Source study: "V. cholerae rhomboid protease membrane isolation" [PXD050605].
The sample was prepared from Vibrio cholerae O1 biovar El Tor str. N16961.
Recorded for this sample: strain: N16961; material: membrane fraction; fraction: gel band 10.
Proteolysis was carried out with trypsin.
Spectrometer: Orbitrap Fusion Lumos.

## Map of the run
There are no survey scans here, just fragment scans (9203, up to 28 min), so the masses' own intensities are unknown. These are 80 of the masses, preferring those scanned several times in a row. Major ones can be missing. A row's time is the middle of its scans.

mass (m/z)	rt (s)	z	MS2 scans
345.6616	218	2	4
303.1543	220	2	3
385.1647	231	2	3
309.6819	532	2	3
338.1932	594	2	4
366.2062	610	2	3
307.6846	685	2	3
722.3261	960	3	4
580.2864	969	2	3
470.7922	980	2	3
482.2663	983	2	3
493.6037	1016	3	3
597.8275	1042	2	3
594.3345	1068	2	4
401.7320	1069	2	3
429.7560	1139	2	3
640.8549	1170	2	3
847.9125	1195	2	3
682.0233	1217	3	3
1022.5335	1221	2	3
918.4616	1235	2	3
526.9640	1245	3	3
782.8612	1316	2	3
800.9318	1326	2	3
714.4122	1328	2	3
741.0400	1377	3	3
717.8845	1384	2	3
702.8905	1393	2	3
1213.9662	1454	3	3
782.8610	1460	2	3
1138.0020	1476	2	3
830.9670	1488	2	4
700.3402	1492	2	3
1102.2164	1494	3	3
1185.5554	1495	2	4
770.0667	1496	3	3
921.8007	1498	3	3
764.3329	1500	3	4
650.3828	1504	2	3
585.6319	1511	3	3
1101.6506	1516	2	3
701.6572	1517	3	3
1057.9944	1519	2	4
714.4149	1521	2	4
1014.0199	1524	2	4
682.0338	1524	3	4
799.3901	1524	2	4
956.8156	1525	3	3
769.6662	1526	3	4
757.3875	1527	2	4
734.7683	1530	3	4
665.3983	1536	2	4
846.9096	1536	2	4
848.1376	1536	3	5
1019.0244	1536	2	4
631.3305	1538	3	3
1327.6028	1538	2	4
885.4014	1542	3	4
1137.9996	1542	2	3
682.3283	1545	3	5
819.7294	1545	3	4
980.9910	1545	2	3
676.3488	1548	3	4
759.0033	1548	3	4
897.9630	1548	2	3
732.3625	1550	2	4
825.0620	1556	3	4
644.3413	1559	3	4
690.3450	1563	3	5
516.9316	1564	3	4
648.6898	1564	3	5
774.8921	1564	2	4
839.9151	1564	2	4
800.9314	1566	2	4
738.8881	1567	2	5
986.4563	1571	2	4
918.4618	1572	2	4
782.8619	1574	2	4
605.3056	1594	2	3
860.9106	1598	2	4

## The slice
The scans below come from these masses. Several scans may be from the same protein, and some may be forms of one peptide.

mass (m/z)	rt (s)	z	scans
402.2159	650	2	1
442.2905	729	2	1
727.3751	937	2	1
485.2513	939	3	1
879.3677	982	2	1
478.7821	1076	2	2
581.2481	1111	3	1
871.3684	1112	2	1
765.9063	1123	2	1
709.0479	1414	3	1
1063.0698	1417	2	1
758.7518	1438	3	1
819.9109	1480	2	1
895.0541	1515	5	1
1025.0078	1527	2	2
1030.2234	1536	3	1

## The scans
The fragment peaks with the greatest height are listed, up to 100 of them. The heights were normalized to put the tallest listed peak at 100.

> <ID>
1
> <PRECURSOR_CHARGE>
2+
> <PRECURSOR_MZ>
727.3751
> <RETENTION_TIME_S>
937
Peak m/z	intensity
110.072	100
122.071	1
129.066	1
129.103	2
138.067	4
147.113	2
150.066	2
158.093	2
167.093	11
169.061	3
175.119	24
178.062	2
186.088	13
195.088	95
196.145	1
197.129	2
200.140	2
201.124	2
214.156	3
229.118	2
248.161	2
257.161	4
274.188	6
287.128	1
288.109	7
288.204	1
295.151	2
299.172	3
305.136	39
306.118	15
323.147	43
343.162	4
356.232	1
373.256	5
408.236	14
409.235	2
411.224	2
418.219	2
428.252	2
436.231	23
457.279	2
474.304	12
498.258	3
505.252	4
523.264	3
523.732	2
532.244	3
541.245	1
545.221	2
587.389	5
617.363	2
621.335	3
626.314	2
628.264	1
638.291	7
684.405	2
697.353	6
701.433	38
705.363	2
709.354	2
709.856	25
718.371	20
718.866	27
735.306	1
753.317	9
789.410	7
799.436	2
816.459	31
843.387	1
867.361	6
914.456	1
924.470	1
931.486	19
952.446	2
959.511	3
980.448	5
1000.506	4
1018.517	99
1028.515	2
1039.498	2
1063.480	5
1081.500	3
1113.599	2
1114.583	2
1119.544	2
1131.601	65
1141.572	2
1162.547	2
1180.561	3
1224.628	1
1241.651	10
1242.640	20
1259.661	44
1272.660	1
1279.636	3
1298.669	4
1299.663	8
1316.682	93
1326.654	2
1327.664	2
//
Assigned peaks: y1 +R at 175.12, y2 +V at 274.19, y3 +V at 373.26, y4 +T at 474.30, y5 +I at 587.39, y6 +N at 701.43, y7 +D at 816.46, y8 +D at 931.49, y9 +S at 1018.52, y10 +I at 1131.60, y11 +Q at 1259.66, y12 +G at 1316.68, b2 +HG at 195.09, b3 +Q at 323.15, b4 +I at 436.23, b5 +S at 523.26, b6 +D at 638.29, b7 +D at 753.32, b8 +N at 867.36, b9 +I at 980.45, b10 +T at 1081.50, b10²⁺ at 541.25, b11 +V at 1180.56, b12 +V at 1279.64, y1-NH3 at 158.09, y2-NH3 at 257.16, y3-NH3 at 356.23, y4-NH3 at 457.28, y6-NH3 at 684.41, y7-NH3 at 799.44, y8-NH3 at 914.46, y9-H2O at 1000.51, y10-H2O at 1113.60, y10-NH3 at 1114.58, y11-H2O at 1241.65, y11-NH3 at 1242.64, y11-H2O²⁺ at 621.34, y12-H2O at 1298.67, y12-NH3 at 1299.66, b3-H2O at 305.14, b3-NH3 at 306.12, b4-H2O at 418.22, b5-H2O at 505.25, b7-H2O at 735.31, b10-H2O at 1063.48, b10-H2O²⁺ at 532.24, b11-H2O at 1162.55, a2 at 167.09, a3 at 295.15, a4 at 408.24, a9 at 952.45, precursor-H2O²⁺ at 718.37, precursor-NH3²⁺ at 718.87, internal GQ at 186.09, internal IS at 201.12, internal GQI at 299.17, internal DNI at 343.16, internal NITV at 428.25, Imm-H at 110.07
Sequence: HGQISDDNITVVR 99%
From: 6,7-dimethyl-8-ribityllumazine synthase (ribH, Q9KPU4)

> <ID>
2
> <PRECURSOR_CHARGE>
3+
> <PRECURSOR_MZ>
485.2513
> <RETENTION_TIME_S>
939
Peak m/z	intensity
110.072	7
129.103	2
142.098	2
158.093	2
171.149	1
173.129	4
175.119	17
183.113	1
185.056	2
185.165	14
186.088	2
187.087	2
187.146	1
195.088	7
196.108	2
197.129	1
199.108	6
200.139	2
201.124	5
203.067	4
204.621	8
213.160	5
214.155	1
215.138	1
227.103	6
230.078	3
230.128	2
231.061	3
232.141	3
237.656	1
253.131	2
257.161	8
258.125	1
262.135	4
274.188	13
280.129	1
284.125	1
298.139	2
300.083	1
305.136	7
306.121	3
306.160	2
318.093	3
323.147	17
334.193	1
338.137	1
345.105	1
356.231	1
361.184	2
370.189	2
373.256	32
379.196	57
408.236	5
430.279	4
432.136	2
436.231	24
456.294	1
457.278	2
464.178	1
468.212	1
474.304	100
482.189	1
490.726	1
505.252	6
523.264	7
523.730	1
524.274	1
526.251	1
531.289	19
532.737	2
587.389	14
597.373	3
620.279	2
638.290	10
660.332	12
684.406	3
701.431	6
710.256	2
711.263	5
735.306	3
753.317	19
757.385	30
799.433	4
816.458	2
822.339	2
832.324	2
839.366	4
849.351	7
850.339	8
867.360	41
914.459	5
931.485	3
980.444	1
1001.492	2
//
Same neutral mass as scan 1, at another charge and at about the same time. Shared peaks include scan 1's y1, y2, y3, y4, y5, y6, y7 and y8.
Assigned peaks: y1 +R at 175.12, y2 +V at 274.19, y3 +V at 373.26, y4 +T at 474.30, y4²⁺ at 237.66, y5 +I at 587.39, y6 +N at 701.43, y7 +D at 816.46, y8 +D at 931.49, b2 +HG at 195.09, b3 +Q at 323.15, b4 +I at 436.23, b5 +S at 523.26, b5²⁺ at 262.14, b6 +D at 638.29, b7 +D at 753.32, b8 +N at 867.36, b9 +I at 980.44, b9²⁺ at 490.73, y1-NH3 at 158.09, y2-NH3 at 257.16, y3-NH3 at 356.23, y4-H2O at 456.29, y4-NH3 at 457.28, y6-NH3 at 684.41, y7-NH3 at 799.43, y8-NH3 at 914.46, y9-NH3 at 1001.49, b3-H2O at 305.14, b3-NH3 at 306.12, b5-H2O at 505.25, b5-H2O²⁺ at 253.13, b6-H2O at 620.28, b7-H2O at 735.31, b8-H2O at 849.35, b8-NH3 at 850.34, b10-NH3²⁺ at 532.74, a4 at 408.24, a8 at 839.37, internal IS-CO at 173.13, internal IS-H2O at 183.11, internal SD-H2O at 185.06, internal GQ at 186.09, internal IT-CO at 187.15, internal IT-H2O at 197.13, internal IS at 201.12, internal SD at 203.07, internal IT at 215.14, internal DN at 230.08, internal DD at 231.06, internal SDD-H2O at 300.08, internal SDD at 318.09, internal DDN at 345.11, internal SDDN at 432.14, Imm-H at 110.07
Sequence: HGQISDDNITVVR 99%
From: 6,7-dimethyl-8-ribityllumazine synthase (ribH, Q9KPU4)
Probably co-isolated: LVPEGIEGR [z=2] - b2 at 213.16, y2 at 232.14, y3 at 361.18, y5 at 531.29, y6 at 660.33, y7 at 757.39

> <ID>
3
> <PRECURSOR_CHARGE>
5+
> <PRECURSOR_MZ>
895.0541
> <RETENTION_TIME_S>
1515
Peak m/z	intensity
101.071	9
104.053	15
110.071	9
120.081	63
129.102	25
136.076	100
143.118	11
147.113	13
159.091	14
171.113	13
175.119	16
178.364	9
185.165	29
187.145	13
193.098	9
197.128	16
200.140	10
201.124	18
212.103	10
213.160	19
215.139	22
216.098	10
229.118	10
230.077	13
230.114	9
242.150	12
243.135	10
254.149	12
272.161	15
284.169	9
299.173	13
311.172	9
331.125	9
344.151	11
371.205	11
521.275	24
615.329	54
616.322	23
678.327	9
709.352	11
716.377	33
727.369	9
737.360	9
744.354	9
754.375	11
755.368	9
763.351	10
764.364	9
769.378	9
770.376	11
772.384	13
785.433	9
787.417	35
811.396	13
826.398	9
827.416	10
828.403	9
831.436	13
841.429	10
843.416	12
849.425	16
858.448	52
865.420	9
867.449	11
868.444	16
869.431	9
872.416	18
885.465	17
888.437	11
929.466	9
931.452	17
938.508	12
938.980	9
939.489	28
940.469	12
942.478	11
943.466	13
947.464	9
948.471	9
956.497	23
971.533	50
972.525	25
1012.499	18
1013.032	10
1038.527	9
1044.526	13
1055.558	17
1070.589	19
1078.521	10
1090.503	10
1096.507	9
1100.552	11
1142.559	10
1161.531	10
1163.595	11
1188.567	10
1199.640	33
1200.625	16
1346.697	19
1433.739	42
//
Assigned peaks: no ion series assigned
Sequence: unidentified

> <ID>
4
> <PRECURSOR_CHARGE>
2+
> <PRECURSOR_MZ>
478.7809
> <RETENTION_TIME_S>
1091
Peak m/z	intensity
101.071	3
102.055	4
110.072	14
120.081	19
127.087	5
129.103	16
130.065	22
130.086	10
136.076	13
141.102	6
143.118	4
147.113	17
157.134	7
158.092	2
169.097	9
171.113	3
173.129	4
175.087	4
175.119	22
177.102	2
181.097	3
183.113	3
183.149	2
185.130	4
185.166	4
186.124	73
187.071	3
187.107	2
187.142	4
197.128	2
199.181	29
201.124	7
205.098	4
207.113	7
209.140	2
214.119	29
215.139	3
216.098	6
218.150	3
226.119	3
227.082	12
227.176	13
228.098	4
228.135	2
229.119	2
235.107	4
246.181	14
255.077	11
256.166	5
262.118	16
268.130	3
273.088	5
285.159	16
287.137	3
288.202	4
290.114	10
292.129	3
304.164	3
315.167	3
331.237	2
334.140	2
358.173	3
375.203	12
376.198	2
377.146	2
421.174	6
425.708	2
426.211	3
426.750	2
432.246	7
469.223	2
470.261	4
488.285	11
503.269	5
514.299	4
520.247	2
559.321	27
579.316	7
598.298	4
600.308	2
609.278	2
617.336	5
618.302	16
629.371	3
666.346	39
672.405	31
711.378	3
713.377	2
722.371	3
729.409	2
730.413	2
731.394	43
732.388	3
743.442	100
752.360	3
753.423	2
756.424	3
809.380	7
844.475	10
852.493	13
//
Assigned peaks: y1 +R at 175.12, y2 +E at 304.16, y3 +A at 375.20, y4 +L at 488.29, y5 +A at 559.32, y6 +L at 672.41, y7 +A at 743.44, b2 +NV at 214.12, b3 +A at 285.16, y1-NH3 at 158.09, y2-NH3 at 287.14, y3-NH3 at 358.17, b3-NH3 at 268.13, a2 at 186.12, internal ALA at 256.17, Imm-E at 102.06
Sequence: NVALALAER 99%
From: VisC-related protein (VC_0963, Q9KTD9)

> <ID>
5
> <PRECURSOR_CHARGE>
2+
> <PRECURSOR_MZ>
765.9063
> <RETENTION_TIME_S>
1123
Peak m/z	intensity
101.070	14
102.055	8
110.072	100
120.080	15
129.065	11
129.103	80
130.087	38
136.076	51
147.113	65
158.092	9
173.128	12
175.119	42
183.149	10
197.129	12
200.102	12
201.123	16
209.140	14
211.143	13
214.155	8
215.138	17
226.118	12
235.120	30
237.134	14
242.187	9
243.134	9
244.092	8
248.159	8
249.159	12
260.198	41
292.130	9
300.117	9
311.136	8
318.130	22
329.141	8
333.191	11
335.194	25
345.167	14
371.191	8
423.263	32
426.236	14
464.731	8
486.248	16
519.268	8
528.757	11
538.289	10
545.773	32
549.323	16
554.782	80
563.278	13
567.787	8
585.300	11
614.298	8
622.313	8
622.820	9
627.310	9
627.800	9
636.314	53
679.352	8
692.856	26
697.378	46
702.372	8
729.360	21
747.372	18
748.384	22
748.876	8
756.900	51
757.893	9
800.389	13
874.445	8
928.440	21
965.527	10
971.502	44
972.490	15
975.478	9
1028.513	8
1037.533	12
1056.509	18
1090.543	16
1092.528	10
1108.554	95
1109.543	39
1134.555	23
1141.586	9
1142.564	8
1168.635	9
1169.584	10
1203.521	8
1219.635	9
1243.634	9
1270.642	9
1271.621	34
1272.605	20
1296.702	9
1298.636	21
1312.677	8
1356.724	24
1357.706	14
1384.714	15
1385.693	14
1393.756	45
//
Assigned peaks: y1 +K at 147.11, y2 +L at 260.20, y3 +Y at 423.26, y4 +D at 538.29, y9 at 1168.64, y10 +Q at 1296.70, y11 +P at 1393.76, y11²⁺ at 697.38, b2 +HP at 235.12, b9 at 1108.55, b9²⁺ at 554.78, b10 +Y at 1271.62, b10²⁺ at 636.31, b11 +L at 1384.71, b11²⁺ at 692.86, y1-H2O at 129.10, y1-NH3 at 130.09, y2-H2O at 242.19, b3-H2O at 345.17, b9-H2O at 1090.54, b9-H2O²⁺ at 545.77, b10-H2O²⁺ at 627.31, b10-NH3²⁺ at 627.80, precursor-H2O²⁺ at 756.90, internal TL-H2O at 197.13, internal TL at 215.14, internal PQ at 226.12, Imm-Q at 101.07, Imm-H at 110.07, Imm-Y at 136.08
Sequence: HPQRPYTLDYLK 99%
From: Acetyl-coenzyme A carboxylase carboxyl transferase subunit alpha (accA, Q9KPW8)

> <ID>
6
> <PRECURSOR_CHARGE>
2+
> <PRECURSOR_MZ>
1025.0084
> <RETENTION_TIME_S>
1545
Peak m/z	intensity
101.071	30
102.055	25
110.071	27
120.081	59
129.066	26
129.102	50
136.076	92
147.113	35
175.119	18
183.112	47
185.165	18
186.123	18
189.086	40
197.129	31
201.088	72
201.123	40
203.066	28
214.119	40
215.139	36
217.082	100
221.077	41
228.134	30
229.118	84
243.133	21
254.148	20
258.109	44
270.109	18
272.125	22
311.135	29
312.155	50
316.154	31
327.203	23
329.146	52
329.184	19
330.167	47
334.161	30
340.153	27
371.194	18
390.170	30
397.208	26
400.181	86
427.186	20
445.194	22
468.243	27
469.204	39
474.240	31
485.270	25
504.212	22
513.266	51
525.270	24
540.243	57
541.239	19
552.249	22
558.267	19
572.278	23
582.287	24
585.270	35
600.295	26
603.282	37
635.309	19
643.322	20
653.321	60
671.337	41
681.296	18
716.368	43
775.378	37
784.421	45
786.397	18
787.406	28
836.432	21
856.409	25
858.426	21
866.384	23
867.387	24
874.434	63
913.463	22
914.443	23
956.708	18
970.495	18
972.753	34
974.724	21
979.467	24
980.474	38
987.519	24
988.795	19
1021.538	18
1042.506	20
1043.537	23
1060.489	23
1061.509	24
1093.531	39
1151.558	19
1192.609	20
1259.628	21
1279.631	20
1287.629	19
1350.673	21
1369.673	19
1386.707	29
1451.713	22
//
Assigned peaks: y2 +DS at 221.08, y3 +I at 334.16, b2 +GA at 129.07, b3 +E at 258.11, b4 +A at 329.15, b5 +A at 400.18, b6 +L at 513.27, b7 +S at 600.30, b8 +A at 671.34, b9 +L at 784.42, b10 +E at 913.46, b11 +M[+15.9949] at 1060.49, b13 +IN at 1287.63, y2-H2O at 203.07, y3-H2O at 316.15, y4-H2O at 445.19, y8-H2O at 858.43, b4-H2O at 311.14, b7-H2O at 582.29, b8-H2O at 653.32, b14-NH3 at 1369.67, a2 at 101.07, a6 at 485.27, a13 at 1259.63, internal AEA at 272.13, internal LSE-H2O at 312.16, internal INV at 327.20, internal LSE at 330.17, internal LEM[+15.9949] at 390.17, internal M[+15.9949]INV at 474.24, internal EM[+15.9949]IN at 504.21, Imm-E at 102.06
Sequence: GAEAALSALEM[+15.9949]INVLSEIDS 99%
From: 6,7-dimethyl-8-ribityllumazine synthase (ribH, Q9KPU4)

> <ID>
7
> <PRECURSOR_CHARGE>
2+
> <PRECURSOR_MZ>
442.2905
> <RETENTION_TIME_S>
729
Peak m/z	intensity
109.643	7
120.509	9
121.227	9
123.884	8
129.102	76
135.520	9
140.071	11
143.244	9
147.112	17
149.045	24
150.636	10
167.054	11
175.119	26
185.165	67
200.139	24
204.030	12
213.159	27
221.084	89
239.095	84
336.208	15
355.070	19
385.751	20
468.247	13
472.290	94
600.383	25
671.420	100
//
Assigned peaks: no ion series assigned
Sequence: unidentified

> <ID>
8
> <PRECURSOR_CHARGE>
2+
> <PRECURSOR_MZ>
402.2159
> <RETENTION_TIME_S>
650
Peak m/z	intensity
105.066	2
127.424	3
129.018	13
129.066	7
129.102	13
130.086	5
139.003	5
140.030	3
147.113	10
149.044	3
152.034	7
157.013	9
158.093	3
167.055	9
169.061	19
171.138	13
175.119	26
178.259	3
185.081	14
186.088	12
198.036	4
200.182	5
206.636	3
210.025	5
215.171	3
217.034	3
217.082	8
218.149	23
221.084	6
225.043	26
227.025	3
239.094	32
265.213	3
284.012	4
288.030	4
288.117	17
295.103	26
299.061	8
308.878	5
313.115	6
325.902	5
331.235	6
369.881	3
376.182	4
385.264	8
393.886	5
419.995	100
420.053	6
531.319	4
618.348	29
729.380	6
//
Assigned peaks: y1 +K at 147.11, y2 +A at 218.15, y3 +I at 331.24, y5 +EA at 531.32, y6 +S at 618.35, b2 +GQ at 186.09, y1-H2O at 129.10, y1-NH3 at 130.09, y7-NH3 at 729.38, b2-NH3 at 169.06, a2 at 158.09, internal SEA at 288.12
Sequence: GQSEAIAK 99%
From: Acetyl-coenzyme A carboxylase carboxyl transferase subunit alpha (accA, Q9KPW8)

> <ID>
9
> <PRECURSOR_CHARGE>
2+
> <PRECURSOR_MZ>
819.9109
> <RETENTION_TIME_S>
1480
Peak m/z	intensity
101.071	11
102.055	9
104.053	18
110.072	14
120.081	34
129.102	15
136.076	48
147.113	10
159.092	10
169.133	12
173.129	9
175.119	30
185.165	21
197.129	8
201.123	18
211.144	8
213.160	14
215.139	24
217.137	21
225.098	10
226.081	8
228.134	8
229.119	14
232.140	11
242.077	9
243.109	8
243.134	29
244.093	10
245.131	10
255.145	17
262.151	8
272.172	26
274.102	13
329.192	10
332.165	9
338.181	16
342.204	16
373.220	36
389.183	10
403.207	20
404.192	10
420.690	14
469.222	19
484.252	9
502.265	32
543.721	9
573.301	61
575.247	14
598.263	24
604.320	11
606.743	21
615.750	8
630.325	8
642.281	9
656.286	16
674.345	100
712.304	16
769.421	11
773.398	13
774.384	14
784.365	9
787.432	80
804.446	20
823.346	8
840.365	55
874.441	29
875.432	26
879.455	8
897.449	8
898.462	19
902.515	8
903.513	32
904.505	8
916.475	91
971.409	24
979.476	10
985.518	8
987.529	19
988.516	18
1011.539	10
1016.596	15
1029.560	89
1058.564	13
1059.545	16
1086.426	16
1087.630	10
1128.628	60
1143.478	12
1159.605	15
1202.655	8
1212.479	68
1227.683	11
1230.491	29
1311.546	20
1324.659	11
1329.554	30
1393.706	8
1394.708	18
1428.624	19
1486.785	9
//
Assigned peaks: y1 +R at 175.12, y5 at 604.32, y7 +SL at 804.45, y8 +V at 903.51, y9 +I at 1016.60, y10 +A at 1087.63, y11 +D at 1202.66, b3 +TGD at 274.10, y12-H2O²⁺ at 674.35, Imm-Y at 136.08
Sequence: TGDYDAIVSLGC[+57.0215]VIR 90%
From: 6,7-dimethyl-8-ribityllumazine synthase (ribH, Q9KPU4)
Probably co-isolated: HSIMENQMDGSVVLEITAETPR [z=3] - b2 at 225.10, y2 at 272.17, b3 at 338.18, y3 at 373.22, b4 at 469.22, y4 at 502.27, y5 at 573.30, b5 at 598.26, b6 at 712.30, y7 at 787.43, b7 at 840.37, y8 at 916.48, b8 at 971.41, y9 at 1029.56, y10 at 1128.63, b11 at 1230.49, b12 at 1329.55, b13 at 1428.62, y14 at 1486.79

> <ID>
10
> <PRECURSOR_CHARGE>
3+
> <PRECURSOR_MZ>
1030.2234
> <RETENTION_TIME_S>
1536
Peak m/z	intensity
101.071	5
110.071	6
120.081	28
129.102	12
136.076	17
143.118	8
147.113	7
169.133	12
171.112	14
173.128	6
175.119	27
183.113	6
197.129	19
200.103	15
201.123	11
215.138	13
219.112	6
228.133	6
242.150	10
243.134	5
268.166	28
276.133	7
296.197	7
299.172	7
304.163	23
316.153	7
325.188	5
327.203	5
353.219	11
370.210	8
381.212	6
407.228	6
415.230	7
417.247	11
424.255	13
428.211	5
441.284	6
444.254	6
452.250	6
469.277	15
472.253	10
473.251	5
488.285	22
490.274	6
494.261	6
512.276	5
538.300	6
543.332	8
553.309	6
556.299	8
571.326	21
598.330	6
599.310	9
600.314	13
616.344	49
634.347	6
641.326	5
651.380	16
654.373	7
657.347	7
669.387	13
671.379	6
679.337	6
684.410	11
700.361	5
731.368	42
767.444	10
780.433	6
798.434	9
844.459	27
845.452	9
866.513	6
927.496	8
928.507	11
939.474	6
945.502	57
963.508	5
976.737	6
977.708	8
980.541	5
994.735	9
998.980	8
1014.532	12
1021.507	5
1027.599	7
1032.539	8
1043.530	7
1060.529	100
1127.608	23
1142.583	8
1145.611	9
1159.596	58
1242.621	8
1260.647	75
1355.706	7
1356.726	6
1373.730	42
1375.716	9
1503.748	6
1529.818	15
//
Assigned peaks: y1 +R at 175.12, y2 +E at 304.16, y3 +I at 417.25, y4 +A at 488.29, y5 +Q at 616.34, y6 +D at 731.37, y7 +I at 844.46, y8²⁺ +T at 473.25, y9 +D at 1060.53, y10 +V at 1159.60, y11 +T at 1260.65, y12 +L at 1373.73, y14 +GV at 1529.82, b2 +GL at 171.11, b3 +A at 242.15, b4 +Q at 370.21, b5 +V at 469.28, b7 +SL at 669.39, b8 +E at 798.43, b9 +F at 945.50, b10 +S at 1032.54, b11 +I at 1145.61, y5-H2O at 598.33, y5-NH3 at 599.31, y10-NH3 at 1142.58, y11-H2O at 1242.62, y12-H2O at 1355.71, y18-H2O²⁺ at 963.51, b5-NH3 at 452.25, b6-H2O at 538.30, b7-H2O at 651.38, b8-H2O at 780.43, b9-H2O at 927.50, b10-H2O at 1014.53, b11-H2O at 1127.61, a2 at 143.12, a5 at 441.28, internal PV-CO at 169.13, internal SL-CO at 173.13, internal SL-H2O at 183.11, internal PV at 197.13, internal AQ at 200.10, internal SL at 201.12, internal LT at 215.14, internal AF at 219.11, internal QV at 228.13, internal LE at 243.13, internal PVA at 268.17, internal AFG at 276.13, internal AQV at 299.17, internal TVD at 316.15, internal PVAFG at 472.25, internal PVAFGV at 571.33, Imm-Q at 101.07, Imm-F at 120.08
Sequence: GLAQVSLEFSIPVAFGVLTVDTIDQAIER 99%
From: 6,7-dimethyl-8-ribityllumazine synthase (ribH, Q9KPU4)

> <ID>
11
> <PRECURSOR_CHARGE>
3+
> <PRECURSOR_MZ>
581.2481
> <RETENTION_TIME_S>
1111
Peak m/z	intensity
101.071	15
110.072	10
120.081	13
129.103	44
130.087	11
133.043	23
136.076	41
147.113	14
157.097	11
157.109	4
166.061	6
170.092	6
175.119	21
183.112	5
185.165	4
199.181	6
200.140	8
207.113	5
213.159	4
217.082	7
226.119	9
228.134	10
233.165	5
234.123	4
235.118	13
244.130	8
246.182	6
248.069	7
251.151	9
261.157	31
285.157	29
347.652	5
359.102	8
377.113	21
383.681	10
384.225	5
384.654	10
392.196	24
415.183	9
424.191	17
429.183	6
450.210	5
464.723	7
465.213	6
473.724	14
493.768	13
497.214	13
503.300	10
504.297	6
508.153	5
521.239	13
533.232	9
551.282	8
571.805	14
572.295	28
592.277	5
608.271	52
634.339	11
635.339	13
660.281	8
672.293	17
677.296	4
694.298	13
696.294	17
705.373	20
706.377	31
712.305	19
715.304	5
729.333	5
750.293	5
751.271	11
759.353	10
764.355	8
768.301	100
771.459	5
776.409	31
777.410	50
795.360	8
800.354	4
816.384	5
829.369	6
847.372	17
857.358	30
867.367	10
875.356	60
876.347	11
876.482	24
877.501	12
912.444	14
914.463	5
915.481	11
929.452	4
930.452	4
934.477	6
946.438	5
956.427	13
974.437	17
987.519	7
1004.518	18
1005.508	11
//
Assigned peaks: y1 +K at 147.11, y2 +N at 261.16, y3 +M at 392.20, y4 +E at 521.24, y5 +S at 608.27, y6 +C[+57.0215] at 768.30, y6²⁺ at 384.65, y7 +V at 867.37, y11²⁺ at 715.30, b5 at 450.21, b7 +FD at 712.31, b9 +YV at 974.44, y1-H2O at 129.10, y1-NH3 at 130.09, y2-NH3 at 244.13, y6-H2O at 750.29, y6-NH3 at 751.27, b7-H2O at 694.30, b7-H2O²⁺ at 347.65, b8-H2O at 857.36, b8-H2O²⁺ at 429.18, b9-H2O at 956.43, a9 at 946.44, internal C[+57.0215]SE-H2O at 359.10, internal C[+57.0215]SE at 377.11, internal PHFD at 497.21, internal C[+57.0215]SEM at 508.15, internal PHFDY at 660.28, Imm-H at 110.07, Imm-F at 120.08, Imm-C(cam) at 133.04, Imm-Y at 136.08
Sequence: GGTPHFDYVC[+57.0215]SEMNK 99%
From: 6,7-dimethyl-8-ribityllumazine synthase (ribH, Q9KPU4)
Probably co-isolated: GVQVAAMTNLR [z=2] - b2 at 157.10, y1 at 175.12, b3 at 285.16, b4 at 384.23, y5 at 634.34, y6 at 705.37, y7 at 776.41

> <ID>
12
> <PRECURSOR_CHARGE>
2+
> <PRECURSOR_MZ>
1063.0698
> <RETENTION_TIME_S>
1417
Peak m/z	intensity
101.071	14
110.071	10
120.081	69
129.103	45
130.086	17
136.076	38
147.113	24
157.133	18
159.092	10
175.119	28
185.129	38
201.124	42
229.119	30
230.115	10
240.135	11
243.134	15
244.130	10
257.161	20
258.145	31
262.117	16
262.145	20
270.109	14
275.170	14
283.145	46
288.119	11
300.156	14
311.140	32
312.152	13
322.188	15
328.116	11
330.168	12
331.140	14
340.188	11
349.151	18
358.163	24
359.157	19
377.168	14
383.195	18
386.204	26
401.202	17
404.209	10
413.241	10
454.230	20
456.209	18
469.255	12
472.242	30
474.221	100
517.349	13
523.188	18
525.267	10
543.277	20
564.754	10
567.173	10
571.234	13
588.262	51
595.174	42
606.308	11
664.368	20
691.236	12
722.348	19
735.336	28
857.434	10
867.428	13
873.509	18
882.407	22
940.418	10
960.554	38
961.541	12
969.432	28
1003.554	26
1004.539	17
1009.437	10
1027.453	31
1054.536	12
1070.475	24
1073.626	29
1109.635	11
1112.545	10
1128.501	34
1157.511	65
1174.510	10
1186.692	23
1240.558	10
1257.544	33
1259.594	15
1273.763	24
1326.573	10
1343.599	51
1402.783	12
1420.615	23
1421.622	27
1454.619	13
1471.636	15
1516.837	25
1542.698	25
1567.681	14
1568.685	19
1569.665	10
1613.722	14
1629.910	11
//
Assigned peaks: y1 +R at 175.12, y4 +TLK at 517.35, y8 at 873.51, y9 +S at 960.55, y10 +L at 1073.63, y11 +L at 1186.69, y12 +S at 1273.76, y13 +E at 1402.78, y14 +N at 1516.84, y15 +I at 1629.91, b2 +FN at 262.12, b3 +S at 349.15, b3-H2O at 331.14, precursor-NH3²⁺ at 1054.54, Imm-F at 120.08
Sequence: FNSFINESLLSGAIDTLKR 99%
From: 6,7-dimethyl-8-ribityllumazine synthase (ribH, Q9KPU4)

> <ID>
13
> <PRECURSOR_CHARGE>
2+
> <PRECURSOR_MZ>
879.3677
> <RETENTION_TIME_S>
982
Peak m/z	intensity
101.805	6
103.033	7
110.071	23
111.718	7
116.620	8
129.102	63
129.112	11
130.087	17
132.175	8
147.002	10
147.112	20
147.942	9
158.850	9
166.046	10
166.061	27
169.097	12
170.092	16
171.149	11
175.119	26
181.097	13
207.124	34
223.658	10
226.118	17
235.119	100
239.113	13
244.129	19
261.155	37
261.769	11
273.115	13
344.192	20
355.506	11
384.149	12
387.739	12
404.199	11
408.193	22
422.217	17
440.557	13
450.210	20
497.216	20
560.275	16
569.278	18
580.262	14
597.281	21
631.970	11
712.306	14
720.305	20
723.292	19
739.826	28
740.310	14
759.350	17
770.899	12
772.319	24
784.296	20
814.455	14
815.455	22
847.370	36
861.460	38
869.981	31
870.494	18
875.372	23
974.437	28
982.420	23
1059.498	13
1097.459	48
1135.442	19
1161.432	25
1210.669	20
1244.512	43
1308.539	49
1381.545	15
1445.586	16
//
Compared with scan 11, the neutral mass is about 16.00 Da heavier. Recurring here: that scan's b5, b7, b9, y1 and y2. Moved by the same mass, divided by the ion's charge: scan 11's y3 to 408.19, y6 to 784.30, y11²⁺ to 723.29.
Assigned peaks: y1 +K at 147.11, y2 +N at 261.16, y3 +M[+15.9949] at 408.19, y6 +C[+57.0215]SE at 784.30, y9 +DYV at 1161.43, y10 +F at 1308.54, y11 +H at 1445.59, y11²⁺ at 723.29, b5 at 450.21, b6 +F at 597.28, b7 +D at 712.31, b8 +Y at 875.37, b9 +V at 974.44, y1-H2O at 129.10, y1-NH3 at 130.09, y2-NH3 at 244.13, y3-CH4SO at 344.19, y9-CH4SO at 1097.46, a5 at 422.22, a8 at 847.37, internal PHFD at 497.22, internal PHFDYV at 759.35, Imm-H at 110.07
Sequence: GGTPHFDYVC[+57.0215]SEM[+15.9949]NK 99%
From: 6,7-dimethyl-8-ribityllumazine synthase (ribH, Q9KPU4)

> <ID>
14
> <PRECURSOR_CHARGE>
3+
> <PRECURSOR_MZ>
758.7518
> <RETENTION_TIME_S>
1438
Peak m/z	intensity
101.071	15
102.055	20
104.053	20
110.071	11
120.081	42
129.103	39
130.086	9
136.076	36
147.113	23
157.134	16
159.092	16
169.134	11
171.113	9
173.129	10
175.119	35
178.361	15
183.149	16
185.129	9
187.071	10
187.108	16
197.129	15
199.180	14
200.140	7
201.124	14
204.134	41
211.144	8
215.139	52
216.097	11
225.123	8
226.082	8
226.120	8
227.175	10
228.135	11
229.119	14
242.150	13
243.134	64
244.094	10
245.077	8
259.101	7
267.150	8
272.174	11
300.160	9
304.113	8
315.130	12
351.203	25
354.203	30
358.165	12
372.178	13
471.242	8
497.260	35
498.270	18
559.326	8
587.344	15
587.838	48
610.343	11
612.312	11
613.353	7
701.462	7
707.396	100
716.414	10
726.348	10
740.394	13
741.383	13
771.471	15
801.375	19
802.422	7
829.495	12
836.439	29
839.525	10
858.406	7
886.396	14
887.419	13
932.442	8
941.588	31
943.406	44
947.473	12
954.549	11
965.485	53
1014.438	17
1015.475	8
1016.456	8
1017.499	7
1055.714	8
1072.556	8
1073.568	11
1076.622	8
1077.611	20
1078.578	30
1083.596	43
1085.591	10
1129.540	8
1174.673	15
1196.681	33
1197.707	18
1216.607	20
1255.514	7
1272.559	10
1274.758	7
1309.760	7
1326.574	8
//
Assigned peaks: y1 +R at 175.12, y5 at 497.26, y6 +L at 610.34, y7 +P at 707.40, y7²⁺ at 354.20, y8 +E at 836.44, y9 +E at 965.49, y10 +I at 1078.58, b5 at 613.35, b7 +LI at 839.53, b8 +D at 954.55, b9 +E at 1083.60, b10 +I at 1196.68, b11 +I at 1309.76, y9-H2O at 947.47, y19-NH3²⁺ at 1072.56, internal LGG at 228.14, internal IDE at 358.17, internal ELE at 372.18, Imm-E at 102.06, Imm-H at 110.07
Sequence: LKELELIDEIIEEPLGGAHR 98%
From: Acetyl-coenzyme A carboxylase carboxyl transferase subunit alpha (accA, Q9KPW8)
Probably co-isolated: LEIGEQMMASGNAGC[+57.0215]NNFFGK [z=3] - y1 at 147.11, y2 at 204.13, b2 at 243.13, y3 at 351.20, y4 at 498.27, y5 at 612.31, y8 at 943.41

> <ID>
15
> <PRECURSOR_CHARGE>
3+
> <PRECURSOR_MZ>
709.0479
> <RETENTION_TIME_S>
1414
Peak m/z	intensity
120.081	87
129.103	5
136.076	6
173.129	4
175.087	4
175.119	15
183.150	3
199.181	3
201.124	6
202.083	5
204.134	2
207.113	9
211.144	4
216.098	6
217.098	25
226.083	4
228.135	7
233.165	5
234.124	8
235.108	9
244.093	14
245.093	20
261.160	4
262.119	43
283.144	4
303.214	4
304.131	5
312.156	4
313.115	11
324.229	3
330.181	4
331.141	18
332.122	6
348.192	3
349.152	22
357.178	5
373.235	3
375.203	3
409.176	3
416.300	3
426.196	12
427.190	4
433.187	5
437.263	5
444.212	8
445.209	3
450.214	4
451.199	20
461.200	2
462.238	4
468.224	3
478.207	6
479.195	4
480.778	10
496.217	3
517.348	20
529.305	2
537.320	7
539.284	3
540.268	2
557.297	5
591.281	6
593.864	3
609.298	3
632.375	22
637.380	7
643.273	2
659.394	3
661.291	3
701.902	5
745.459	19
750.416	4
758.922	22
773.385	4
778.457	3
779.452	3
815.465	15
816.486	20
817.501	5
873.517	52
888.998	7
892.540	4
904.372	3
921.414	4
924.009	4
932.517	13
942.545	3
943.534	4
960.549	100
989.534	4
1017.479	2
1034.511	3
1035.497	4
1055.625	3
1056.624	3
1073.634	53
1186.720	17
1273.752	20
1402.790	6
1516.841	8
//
Same neutral mass as scan 12, at another charge and at about the same time. The peaks in common include scan 12's y1, y4, y8, y9, y10, y12, y13 and y14.
Assigned peaks: y1 +R at 175.12, y2 +K at 303.21, y3 +L at 416.30, y4 +T at 517.35, y5 +D at 632.38, y6 +I at 745.46, y6²⁺ at 373.24, y8 +GA at 873.52, y8²⁺ at 437.26, y9 +S at 960.55, y9²⁺ at 480.78, y10 +L at 1073.63, y10²⁺ at 537.32, y11 +L at 1186.72, y11²⁺ at 593.86, y12 +S at 1273.75, y12²⁺ at 637.38, y13 +E at 1402.79, y13²⁺ at 701.90, y14 +N at 1516.84, y14²⁺ at 758.92, y15²⁺ +I at 815.47, y16²⁺ +F at 889.00, y17²⁺ +S at 932.52, y18²⁺ +N at 989.53, b2 +FN at 262.12, b3 +S at 349.15, b4 +F at 496.22, y9-H2O at 942.55, y10-H2O at 1055.63, y14-NH3²⁺ at 750.42, y17-NH3²⁺ at 924.01, b2-NH3 at 245.09, b3-H2O at 331.14, b3-NH3 at 332.12, b4-H2O at 478.21, b4-NH3 at 479.20, b8-H2O at 921.41, a2 at 234.12, a4 at 468.22, internal SL-CO at 173.13, internal SL at 201.12, internal NS at 202.08, internal SF-CO at 207.11, internal SGA at 216.10, internal SF-H2O at 217.10, internal NE-H2O at 226.08, internal IN at 228.14, internal FI-CO at 233.17, internal SF at 235.11, internal NE at 244.09, internal FI at 261.16, internal SFI-H2O at 330.18, internal SFI at 348.19, internal INE at 357.18, internal FIN at 375.20, internal INES at 444.21, internal NSFI at 462.24, Imm-F at 120.08, y10-H2O 13C at 1056.62
Sequence: FNSFINESLLSGAIDTLKR 99%
From: 6,7-dimethyl-8-ribityllumazine synthase (ribH, Q9KPU4)

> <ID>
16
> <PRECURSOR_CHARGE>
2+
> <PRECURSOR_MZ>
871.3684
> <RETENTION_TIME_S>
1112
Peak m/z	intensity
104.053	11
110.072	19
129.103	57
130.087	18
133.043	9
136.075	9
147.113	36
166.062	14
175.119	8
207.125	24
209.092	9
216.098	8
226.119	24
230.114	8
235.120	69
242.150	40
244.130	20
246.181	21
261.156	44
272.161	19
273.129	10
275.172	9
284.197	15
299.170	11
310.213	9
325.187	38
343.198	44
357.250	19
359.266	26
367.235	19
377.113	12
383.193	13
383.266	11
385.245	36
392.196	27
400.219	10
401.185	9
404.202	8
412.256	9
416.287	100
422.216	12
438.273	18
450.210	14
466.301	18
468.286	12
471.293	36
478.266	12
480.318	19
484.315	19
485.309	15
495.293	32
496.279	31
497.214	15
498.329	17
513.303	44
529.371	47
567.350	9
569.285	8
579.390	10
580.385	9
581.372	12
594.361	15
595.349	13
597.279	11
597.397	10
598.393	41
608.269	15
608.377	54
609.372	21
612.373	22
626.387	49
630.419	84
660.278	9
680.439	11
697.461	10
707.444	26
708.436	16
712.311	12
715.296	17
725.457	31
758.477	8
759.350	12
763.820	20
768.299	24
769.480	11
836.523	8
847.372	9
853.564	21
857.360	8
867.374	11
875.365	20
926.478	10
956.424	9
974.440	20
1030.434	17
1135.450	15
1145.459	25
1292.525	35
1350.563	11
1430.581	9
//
The same neutral mass as scan 11, in a different charge state and at about the same time. Shared peaks include that scan's b9, y1, y2, y3, y5, y6, y7 and y11²⁺.
Assigned peaks: y1 +K at 147.11, y2 +N at 261.16, y3 +M at 392.20, y5 +SE at 608.27, y6 +C[+57.0215] at 768.30, y7 +V at 867.37, y8 +Y at 1030.43, y9 +D at 1145.46, y10 +F at 1292.53, y11²⁺ +H at 715.30, y12²⁺ +P at 763.82, b3 +GGT at 216.10, b5 +PH at 450.21, b6 +F at 597.28, b7 +D at 712.31, b8 +Y at 875.37, b9 +V at 974.44, b12 +C[+57.0215]SE at 1350.56, y1-H2O at 129.10, y1-NH3 at 130.09, y2-NH3 at 244.13, b8-H2O at 857.36, b9-H2O at 956.42, a5 at 422.22, a6 at 569.29, a8 at 847.37, internal C[+57.0215]SE at 377.11, internal PHFD at 497.21, internal PHFDY at 660.28, internal PHFDYV at 759.35, Imm-M at 104.05, Imm-H at 110.07, Imm-C(cam) at 133.04, Imm-Y at 136.08
Sequence: GGTPHFDYVC[+57.0215]SEMNK 99%
From: 6,7-dimethyl-8-ribityllumazine synthase (ribH, Q9KPU4)

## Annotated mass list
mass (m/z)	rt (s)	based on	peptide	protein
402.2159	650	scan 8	GQSEAIAK	accA
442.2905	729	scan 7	no label	-
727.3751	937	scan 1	HGQISDDNITVVR	ribH
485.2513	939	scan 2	HGQISDDNITVVR	ribH
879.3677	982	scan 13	GGTPHFDYVC[+57.0215]SEM[+15.9949]NK	ribH
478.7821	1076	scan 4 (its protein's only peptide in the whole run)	NVALALAER	VisC-related protein (Q9KTD9) (rests on one peptide)
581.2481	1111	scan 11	GGTPHFDYVC[+57.0215]SEMNK	ribH
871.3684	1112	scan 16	GGTPHFDYVC[+57.0215]SEMNK	ribH
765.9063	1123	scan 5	HPQRPYTLDYLK	accA
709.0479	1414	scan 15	FNSFINESLLSGAIDTLKR	ribH
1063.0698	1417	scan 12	FNSFINESLLSGAIDTLKR	ribH
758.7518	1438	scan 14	LKELELIDEIIEEPLGGAHR	accA
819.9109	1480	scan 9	TGDYDAIVSLGC[+57.0215]VIR	ribH
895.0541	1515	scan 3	no label	-
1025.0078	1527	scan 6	GAEAALSALEM[+15.9949]INVLSEIDS	ribH
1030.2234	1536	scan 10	GLAQVSLEFSIPVAFGVLTVDTIDQAIER	ribH

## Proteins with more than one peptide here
- Scans 1, 2, 6, 9, 10, 11, 12, 13, 15 and 16: 6 peptides of 6,7-dimethyl-8-ribityllumazine synthase (ribH, Q9KPU4). These scans cover residues 22-53, 70-128 and 137-156 of its 156 residues.
- Scans 5, 8 and 14: 3 peptides of Acetyl-coenzyme A carboxylase carboxyl transferase subunit alpha (accA, Q9KPW8). These scans cover residues 69-80, 176-183 and 258-277 of its 319 residues.